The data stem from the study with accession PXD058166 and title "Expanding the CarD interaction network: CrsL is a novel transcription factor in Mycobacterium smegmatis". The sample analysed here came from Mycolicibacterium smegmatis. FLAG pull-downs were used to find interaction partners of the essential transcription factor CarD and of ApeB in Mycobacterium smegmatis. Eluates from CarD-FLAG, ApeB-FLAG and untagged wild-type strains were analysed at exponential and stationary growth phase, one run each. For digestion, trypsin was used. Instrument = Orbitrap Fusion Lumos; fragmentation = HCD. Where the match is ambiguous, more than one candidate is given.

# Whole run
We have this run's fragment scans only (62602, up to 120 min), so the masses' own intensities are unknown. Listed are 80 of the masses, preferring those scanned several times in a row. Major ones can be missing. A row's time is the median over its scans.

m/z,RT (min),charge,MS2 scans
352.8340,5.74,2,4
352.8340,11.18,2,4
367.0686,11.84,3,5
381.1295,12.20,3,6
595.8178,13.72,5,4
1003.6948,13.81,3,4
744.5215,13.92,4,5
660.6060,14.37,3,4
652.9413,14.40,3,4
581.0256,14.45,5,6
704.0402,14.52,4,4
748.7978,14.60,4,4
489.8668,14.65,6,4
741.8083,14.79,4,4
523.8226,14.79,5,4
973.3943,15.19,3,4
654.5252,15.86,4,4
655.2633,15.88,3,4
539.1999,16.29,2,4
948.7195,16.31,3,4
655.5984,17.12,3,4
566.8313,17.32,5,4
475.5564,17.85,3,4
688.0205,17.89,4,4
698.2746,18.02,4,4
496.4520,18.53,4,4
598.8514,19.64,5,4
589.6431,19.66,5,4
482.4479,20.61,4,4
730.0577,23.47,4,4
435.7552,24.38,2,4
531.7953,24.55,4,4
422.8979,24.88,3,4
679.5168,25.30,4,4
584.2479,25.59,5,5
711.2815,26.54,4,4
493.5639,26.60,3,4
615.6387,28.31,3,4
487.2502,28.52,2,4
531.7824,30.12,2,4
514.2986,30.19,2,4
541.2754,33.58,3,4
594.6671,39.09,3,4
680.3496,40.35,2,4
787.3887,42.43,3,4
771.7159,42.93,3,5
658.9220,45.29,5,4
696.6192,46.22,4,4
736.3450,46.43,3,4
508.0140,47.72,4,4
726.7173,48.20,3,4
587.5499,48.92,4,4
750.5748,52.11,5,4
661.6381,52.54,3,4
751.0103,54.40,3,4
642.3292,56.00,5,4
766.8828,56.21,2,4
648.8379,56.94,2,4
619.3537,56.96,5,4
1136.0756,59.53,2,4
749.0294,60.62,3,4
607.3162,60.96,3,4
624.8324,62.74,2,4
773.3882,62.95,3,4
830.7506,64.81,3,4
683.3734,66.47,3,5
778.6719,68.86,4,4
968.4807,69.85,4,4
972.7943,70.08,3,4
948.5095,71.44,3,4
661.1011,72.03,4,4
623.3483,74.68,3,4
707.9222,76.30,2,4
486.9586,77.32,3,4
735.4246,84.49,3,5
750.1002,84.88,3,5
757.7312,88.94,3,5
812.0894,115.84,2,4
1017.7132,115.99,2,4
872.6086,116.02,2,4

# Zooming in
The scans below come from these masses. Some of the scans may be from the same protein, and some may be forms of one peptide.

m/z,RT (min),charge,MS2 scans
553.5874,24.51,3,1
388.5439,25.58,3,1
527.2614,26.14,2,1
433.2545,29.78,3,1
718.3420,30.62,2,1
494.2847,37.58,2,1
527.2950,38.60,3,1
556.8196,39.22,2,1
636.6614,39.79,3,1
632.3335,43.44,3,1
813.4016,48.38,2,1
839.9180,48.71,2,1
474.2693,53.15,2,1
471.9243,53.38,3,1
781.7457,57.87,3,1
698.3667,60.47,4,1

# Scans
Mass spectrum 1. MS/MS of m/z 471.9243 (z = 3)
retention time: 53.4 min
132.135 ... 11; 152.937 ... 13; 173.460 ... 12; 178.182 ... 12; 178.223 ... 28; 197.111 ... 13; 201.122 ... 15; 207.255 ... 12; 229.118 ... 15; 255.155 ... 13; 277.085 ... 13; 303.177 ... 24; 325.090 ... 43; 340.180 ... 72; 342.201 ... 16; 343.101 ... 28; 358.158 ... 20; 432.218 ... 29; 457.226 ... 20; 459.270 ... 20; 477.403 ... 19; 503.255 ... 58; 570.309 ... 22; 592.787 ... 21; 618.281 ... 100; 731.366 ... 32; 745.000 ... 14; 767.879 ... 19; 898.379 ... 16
Possible identities: {"VLEDLLIDAEQR": "99%"}
Source protein: Pup--protein ligase (pafA, A0QZ42)
Fragment ions: 201.122 -> internal-DL-CO; 229.118 -> internal-DL; 303.177 -> y2; 342.201 -> b3; 358.158 -> internal-LED; 432.218 -> y3; 457.226 -> b4; 503.255 -> y4; 570.309 -> b5; 592.787 -> y10-NH3^2+; 618.281 -> y5; 731.366 -> y6

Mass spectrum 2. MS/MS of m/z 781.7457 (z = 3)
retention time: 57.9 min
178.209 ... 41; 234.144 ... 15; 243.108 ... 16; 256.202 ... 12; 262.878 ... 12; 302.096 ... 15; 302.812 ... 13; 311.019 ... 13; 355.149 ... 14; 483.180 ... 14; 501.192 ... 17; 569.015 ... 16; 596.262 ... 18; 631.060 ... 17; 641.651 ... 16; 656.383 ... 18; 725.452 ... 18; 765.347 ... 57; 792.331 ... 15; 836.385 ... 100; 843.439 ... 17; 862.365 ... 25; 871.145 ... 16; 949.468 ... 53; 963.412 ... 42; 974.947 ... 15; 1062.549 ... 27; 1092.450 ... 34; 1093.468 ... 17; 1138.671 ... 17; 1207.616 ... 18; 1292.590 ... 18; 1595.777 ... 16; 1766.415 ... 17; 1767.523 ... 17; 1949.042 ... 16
Possible identities: {"VGDKLVLISVGGIETADDAWER": "60%"}
Source protein: Dihydroorotate dehydrogenase (quinone) (pyrD, A0QZY9), if the peptide is right
Fragment ions: 725.452 -> b7; 862.365 -> y7; 963.412 -> y8; 1092.450 -> y9; 1138.671 -> b12
Further peaks fit a co-eluting peptide: AGAADDLIAGFEDAAR [z=2] - 501.192 -> b6; 765.347 -> y7; 836.385 -> y8; 949.468 -> y9; 1062.549 -> y10

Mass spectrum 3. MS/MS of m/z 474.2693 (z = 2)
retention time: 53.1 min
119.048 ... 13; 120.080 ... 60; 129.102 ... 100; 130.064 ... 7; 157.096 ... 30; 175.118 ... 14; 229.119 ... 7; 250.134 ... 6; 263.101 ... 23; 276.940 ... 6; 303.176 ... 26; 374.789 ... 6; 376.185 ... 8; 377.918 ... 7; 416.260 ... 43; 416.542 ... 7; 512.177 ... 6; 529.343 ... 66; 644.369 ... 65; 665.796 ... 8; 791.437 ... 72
Possible identities: {"GVFDLLQR": "99%"}
Source protein: Pup--protein ligase (pafA, A0QZ42)
Fragment ions: 120.080 -> imm. F; 129.102 -> a2; 157.096 -> b2; 175.118 -> y1; 229.119 -> internal-DL; 263.101 -> internal-FD; 303.176 -> y2; 376.185 -> internal-FDL; 416.260 -> y3; 529.343 -> y4; 644.369 -> y5; 791.437 -> y6

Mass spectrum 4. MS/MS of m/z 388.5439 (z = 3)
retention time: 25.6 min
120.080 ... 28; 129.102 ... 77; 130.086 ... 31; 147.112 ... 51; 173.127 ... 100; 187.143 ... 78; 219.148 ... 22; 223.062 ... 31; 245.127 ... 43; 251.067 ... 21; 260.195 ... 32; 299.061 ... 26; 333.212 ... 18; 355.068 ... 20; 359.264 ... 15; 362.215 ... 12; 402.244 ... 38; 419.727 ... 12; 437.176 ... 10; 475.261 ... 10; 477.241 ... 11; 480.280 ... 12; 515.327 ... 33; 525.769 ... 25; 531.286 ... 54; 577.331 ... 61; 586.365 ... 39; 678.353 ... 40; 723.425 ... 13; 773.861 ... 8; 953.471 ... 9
Possible identities: {"LPDDHALLNR": "99%"}
Source protein: Dihydroorotate dehydrogenase (quinone) (pyrD, A0QZY9)
Fragment ions: 362.215 -> y6^2+; 402.244 -> y3; 419.727 -> y7^2+; 477.241 -> y8^2+; 515.327 -> y4; 525.769 -> y9^2+; 586.365 -> y5; 723.425 -> y6; 953.471 -> y8

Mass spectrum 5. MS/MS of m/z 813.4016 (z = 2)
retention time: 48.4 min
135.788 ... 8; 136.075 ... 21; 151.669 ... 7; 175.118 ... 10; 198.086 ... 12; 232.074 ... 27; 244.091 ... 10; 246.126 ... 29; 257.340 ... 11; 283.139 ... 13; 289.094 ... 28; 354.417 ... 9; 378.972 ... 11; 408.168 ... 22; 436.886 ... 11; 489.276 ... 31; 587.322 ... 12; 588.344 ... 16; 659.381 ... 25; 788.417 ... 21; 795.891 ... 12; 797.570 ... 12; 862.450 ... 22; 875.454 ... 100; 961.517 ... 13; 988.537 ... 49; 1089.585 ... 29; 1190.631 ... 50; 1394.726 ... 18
Possible identities: {"AC(+57.02)GFTTLSEAVGSAVR": "99%"}
Source protein: Dihydroorotate dehydrogenase (quinone) (pyrD, A0QZY9)
Fragment ions: 175.118 -> y1; 232.074 -> b2; 289.094 -> b3; 489.276 -> y5; 588.344 -> y6; 659.381 -> y7; 788.417 -> y8; 875.454 -> y9; 988.537 -> y10; 1089.585 -> y11; 1190.631 -> y12; 1394.726 -> y14

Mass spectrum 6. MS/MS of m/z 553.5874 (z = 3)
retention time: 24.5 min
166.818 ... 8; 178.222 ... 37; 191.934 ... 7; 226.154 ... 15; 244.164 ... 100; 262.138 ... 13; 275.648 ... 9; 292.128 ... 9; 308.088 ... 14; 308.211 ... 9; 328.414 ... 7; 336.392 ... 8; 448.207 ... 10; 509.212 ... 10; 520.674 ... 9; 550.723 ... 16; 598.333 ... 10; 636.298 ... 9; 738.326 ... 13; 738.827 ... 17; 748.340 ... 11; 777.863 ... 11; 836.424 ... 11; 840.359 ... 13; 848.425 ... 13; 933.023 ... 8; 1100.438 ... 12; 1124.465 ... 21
Possible identities: {"YQDRYNMELSDPK": "90%"}
Source protein: Pup--protein ligase (pafA, A0QZ42)
Fragment ions: 226.154 -> y2-H2O; 244.164 -> y2; 292.128 -> b2; 550.723 -> b8^2+; 748.340 -> y12^2+; 840.359 -> b6; 1100.438 -> b8

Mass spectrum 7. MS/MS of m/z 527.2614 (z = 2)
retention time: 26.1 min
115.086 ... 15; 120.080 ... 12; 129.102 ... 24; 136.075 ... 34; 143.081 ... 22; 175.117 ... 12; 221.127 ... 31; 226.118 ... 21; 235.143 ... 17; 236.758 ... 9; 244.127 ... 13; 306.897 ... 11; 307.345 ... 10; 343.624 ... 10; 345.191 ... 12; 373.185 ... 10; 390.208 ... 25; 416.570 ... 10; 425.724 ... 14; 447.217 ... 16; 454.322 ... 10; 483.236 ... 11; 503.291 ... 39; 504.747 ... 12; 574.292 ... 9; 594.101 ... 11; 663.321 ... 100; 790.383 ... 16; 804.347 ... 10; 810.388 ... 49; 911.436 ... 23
Possible identities: {"AATFC(+57.02)LSQR": "99%"}
Source protein: Pup--protein ligase (pafA, A0QZ42)
Fragment ions: 115.086 -> a2; 120.080 -> imm. F; 143.081 -> b2; 175.117 -> y1; 226.118 -> b3-H2O; 244.127 -> b3; 373.185 -> b4-H2O; 390.208 -> y3; 447.217 -> y7-H2O^2+; 503.291 -> y4; 663.321 -> y5; 810.388 -> y6; 911.436 -> y7

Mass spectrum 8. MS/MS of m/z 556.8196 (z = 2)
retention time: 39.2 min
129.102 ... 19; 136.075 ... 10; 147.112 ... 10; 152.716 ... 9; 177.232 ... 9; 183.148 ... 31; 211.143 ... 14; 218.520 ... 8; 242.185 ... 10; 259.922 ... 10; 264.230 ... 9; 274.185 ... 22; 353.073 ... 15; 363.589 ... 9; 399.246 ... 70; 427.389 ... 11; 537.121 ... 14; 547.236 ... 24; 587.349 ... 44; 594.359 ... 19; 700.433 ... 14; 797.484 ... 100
Possible identities: {"SDIPIGVNIGK": "90%"}
Source protein: Dihydroorotate dehydrogenase (quinone) (pyrD, A0QZY9)
Fragment ions: 129.102 -> y1-H2O; 147.112 -> y1; 183.148 -> internal-IP-CO; 211.143 -> internal-IP; 399.246 -> y8^2+; 587.349 -> y6; 594.359 -> internal-PIGVNI; 700.433 -> y7; 797.484 -> y8

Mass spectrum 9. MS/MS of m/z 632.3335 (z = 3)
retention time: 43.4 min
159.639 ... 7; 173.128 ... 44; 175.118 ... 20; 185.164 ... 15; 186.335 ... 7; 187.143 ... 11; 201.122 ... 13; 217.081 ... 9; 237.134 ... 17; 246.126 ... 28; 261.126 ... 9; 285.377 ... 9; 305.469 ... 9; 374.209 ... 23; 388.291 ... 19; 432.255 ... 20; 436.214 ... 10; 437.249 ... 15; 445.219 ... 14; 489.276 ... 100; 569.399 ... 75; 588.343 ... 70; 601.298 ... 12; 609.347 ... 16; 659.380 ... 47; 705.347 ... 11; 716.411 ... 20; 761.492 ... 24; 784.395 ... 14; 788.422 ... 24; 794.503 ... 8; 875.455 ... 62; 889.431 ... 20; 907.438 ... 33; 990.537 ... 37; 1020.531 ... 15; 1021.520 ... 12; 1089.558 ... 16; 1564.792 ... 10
Compared with scan 5, this peptide measures about 269.19 Da heavier. The peaks in common include scan 5's y1, y5, y6, y7, y8 and y9.
Possible identities: {"LRAC(+57.02)GFTTLSEAVGSAVR": "99%"}
Source protein: Dihydroorotate dehydrogenase (quinone) (pyrD, A0QZY9)
Fragment ions: 173.128 -> internal-LS-CO; 175.118 -> y1; 201.122 -> internal-LS; 217.081 -> internal-SE; 432.255 -> y4; 445.219 -> b8-H2O^2+; 489.276 -> y5; 588.343 -> y6; 659.380 -> y7; 705.347 -> b6; 788.422 -> y8; 875.455 -> y9; 889.431 -> b8-H2O; 907.438 -> b8; 1020.531 -> b9

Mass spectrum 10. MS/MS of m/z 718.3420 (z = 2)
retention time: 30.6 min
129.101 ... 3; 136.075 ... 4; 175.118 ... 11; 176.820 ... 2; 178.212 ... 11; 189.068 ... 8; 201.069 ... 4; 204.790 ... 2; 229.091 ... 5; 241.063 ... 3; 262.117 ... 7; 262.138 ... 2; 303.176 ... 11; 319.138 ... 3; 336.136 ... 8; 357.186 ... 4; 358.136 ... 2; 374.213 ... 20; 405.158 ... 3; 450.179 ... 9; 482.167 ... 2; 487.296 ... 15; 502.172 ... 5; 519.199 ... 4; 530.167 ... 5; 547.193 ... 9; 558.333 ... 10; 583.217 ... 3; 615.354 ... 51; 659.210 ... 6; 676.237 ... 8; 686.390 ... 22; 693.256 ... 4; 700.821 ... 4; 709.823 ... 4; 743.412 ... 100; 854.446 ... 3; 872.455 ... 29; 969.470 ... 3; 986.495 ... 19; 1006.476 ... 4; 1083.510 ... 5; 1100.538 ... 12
Possible identities: {"MGFNNEGAGALAQR": "99%"}
Source protein: Dihydroorotate dehydrogenase (quinone) (pyrD, A0QZY9)
Fragment ions: 175.118 -> y1; 189.068 -> b2; 229.091 -> internal-NN; 262.117 -> internal-FN; 303.176 -> y2; 319.138 -> internal-GFN; 336.136 -> b3; 357.186 -> y3-NH3; 358.136 -> internal-NNE; 374.213 -> y3; 450.179 -> b4; 487.296 -> y4; 547.193 -> b5-NH3; 558.333 -> y5; 615.354 -> y6; 676.237 -> b6-NH3; 686.390 -> y7; 693.256 -> b6; 709.823 -> precursor-NH3^2+; 743.412 -> y8; 854.446 -> y9-H2O; 872.455 -> y9; 969.470 -> y10-NH3; 986.495 -> y10; 1083.510 -> y11-NH3; 1100.538 -> y11

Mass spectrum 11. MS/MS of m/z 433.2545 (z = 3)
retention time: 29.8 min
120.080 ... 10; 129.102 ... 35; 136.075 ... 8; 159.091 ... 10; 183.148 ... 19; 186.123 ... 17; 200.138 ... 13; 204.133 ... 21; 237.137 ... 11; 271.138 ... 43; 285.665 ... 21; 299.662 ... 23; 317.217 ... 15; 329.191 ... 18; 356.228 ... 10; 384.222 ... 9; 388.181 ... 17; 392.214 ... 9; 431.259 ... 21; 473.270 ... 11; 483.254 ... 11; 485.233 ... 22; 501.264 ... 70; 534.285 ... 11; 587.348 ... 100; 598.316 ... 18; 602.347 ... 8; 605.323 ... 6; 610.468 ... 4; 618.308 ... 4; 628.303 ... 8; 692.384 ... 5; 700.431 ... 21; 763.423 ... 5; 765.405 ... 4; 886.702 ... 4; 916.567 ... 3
Possible identities: {"GKSDIPIGVNIGK": "99%"}
Source protein: Dihydroorotate dehydrogenase (quinone) (pyrD, A0QZY9)
Fragment ions: 129.102 -> y1-H2O; 186.123 -> b2; 204.133 -> y2; 271.138 -> internal-GVN; 285.665 -> y6-NH3^2+; 299.662 -> b6^2+; 317.217 -> y3; 384.222 -> internal-IGVN; 388.181 -> b4; 431.259 -> y4; 473.270 -> a5; 483.254 -> b5-H2O; 501.264 -> b5; 587.348 -> y6; 598.316 -> b6; 700.431 -> y7

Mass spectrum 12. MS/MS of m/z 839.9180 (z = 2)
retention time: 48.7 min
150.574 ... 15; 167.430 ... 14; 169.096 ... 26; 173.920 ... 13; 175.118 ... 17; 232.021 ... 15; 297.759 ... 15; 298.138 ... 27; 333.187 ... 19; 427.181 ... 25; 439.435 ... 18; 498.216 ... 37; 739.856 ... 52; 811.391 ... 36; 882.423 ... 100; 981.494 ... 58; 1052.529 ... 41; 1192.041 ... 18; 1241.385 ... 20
Possible identities: {"VTPAEEAVADYVTSAR": "90%"}
Source protein: Dihydroorotate dehydrogenase (quinone) (pyrD, A0QZY9)
Fragment ions: 169.096 -> internal-PA; 175.118 -> y1; 298.138 -> internal-PAE; 333.187 -> y3; 427.181 -> internal-PAEE; 498.216 -> internal-PAEEA; 739.856 -> y14^2+; 811.391 -> y7; 882.423 -> y8; 981.494 -> y9; 1052.529 -> y10

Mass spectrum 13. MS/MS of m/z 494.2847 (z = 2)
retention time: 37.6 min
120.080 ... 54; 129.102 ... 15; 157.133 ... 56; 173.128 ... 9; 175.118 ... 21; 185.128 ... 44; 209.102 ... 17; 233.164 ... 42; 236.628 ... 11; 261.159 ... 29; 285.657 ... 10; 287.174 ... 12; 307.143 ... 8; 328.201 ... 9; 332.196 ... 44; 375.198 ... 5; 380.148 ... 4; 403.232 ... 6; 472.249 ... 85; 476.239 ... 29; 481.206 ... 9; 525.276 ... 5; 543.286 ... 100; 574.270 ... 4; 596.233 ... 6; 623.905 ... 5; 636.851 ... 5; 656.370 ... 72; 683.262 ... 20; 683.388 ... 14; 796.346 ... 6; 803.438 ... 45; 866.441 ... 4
Possible identities: {"ALFLAPAER": "99%"}
Source protein: Dihydroorotate dehydrogenase (quinone) (pyrD, A0QZY9)
Fragment ions: 120.080 -> imm. F; 157.133 -> a2; 175.118 -> y1; 185.128 -> b2; 233.164 -> internal-LF-CO; 236.628 -> y4^2+; 261.159 -> internal-LF; 332.196 -> b3; 375.198 -> y3; 472.249 -> y4; 525.276 -> y5-H2O; 543.286 -> y5; 656.370 -> y6; 803.438 -> y7
Further peaks fit a co-eluting peptide: C(+57.02)LKAPILSDSSC(+57.02)K [z=3] - 307.143 -> y2; 481.206 -> y4; 596.233 -> y5; 683.262 -> y6; 683.388 -> b6; 796.346 -> y7

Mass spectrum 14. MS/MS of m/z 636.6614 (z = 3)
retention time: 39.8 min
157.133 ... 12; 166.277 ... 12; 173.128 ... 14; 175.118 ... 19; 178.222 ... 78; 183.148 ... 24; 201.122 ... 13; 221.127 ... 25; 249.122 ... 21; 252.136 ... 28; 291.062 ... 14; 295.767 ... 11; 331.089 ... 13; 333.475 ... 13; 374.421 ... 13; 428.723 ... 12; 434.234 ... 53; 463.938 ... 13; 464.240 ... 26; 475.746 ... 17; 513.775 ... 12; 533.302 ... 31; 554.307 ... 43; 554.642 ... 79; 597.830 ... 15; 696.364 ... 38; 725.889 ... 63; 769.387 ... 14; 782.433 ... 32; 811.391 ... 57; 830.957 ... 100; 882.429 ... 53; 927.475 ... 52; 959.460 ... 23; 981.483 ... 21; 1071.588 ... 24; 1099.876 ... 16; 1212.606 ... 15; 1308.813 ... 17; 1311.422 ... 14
Compared with scan 12, the neutral mass is about 229.14 Da heavier. The peaks in common include that scan's y1, y7 and y8.
Possible identities: {"TKVTPAEEAVADYVTSAR": "90%"}
Source protein: Dihydroorotate dehydrogenase (quinone) (pyrD, A0QZY9)
Fragment ions: 175.118 -> y1; 428.723 -> b8^2+; 434.234 -> y4; 464.240 -> b9^2+; 513.775 -> b10^2+; 533.302 -> y5; 696.364 -> y6; 811.391 -> y7; 882.429 -> y8; 927.475 -> b9; 1212.606 -> b12

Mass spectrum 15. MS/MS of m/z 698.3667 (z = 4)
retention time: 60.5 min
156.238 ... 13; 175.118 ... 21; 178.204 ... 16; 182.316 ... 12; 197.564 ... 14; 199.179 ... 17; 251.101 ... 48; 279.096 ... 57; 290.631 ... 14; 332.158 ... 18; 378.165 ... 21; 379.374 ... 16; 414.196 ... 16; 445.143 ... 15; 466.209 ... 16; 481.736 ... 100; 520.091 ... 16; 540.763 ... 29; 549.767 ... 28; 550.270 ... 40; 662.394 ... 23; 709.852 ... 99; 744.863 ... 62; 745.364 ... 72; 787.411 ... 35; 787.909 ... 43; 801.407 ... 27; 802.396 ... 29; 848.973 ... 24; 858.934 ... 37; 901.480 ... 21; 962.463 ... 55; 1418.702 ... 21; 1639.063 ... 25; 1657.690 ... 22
Possible identities: not identified

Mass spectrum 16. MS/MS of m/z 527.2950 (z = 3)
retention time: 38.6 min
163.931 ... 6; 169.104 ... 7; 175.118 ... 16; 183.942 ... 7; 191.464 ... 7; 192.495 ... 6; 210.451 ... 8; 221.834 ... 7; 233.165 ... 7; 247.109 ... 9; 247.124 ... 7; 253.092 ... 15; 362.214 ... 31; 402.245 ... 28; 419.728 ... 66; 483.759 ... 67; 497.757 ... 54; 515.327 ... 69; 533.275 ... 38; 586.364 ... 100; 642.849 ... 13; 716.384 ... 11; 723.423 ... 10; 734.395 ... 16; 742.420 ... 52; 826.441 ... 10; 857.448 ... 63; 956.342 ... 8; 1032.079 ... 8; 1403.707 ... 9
Against scan 4, this peptide measures about 416.25 Da heavier. Recurring here: that scan's y3, y4, y5, y6, y6^2+ and y7^2+.
Possible identities: {"LFRLPDDHALLNR": "99%"}
Source protein: Dihydroorotate dehydrogenase (quinone) (pyrD, A0QZY9)
Fragment ions: 175.118 -> y1; 233.165 -> a2; 253.092 -> internal-DH; 362.214 -> y6^2+; 402.245 -> y3; 419.728 -> y7^2+; 497.757 -> b8^2+; 515.327 -> y4; 533.275 -> b9^2+; 586.364 -> y5; 723.423 -> y6; 742.420 -> b6; 857.448 -> b7

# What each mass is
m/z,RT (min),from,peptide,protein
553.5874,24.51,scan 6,YQDRYNMELSDPK,pafA
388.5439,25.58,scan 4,LPDDHALLNR,pyrD
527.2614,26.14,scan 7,AATFC(+57.02)LSQR,pafA
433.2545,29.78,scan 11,GKSDIPIGVNIGK,pyrD
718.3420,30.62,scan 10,MGFNNEGAGALAQR,pyrD
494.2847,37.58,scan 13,ALFLAPAER,pyrD
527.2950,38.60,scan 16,LFRLPDDHALLNR,pyrD
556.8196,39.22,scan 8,SDIPIGVNIGK,pyrD
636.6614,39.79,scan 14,TKVTPAEEAVADYVTSAR,pyrD
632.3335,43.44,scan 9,LRAC(+57.02)GFTTLSEAVGSAVR,pyrD
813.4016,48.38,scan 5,AC(+57.02)GFTTLSEAVGSAVR,pyrD
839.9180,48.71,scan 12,VTPAEEAVADYVTSAR,pyrD
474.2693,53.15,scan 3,GVFDLLQR,pafA
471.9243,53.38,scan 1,VLEDLLIDAEQR,pafA
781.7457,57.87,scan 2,VGDKLVLISVGGIETADDAWER (uncertain),"pyrD, if the peptide is right"
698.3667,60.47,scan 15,unknown,-

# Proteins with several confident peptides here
- Scans 1, 3, 6 and 7: 4 peptides of Pup--protein ligase (pafA, A0QZ42). These scans cover residues 85-96, 163-171, 337-349 and 365-372 of its 452 residues.
- Scans 4, 5, 8, 9, 10, 11, 12, 13, 14 and 16: 10 peptides of Dihydroorotate dehydrogenase (quinone) (pyrD, A0QZY9). These scans cover residues 9-17, 105-131, 135-165 and 337-354 of its 354 residues. Scan 2 may belong here too.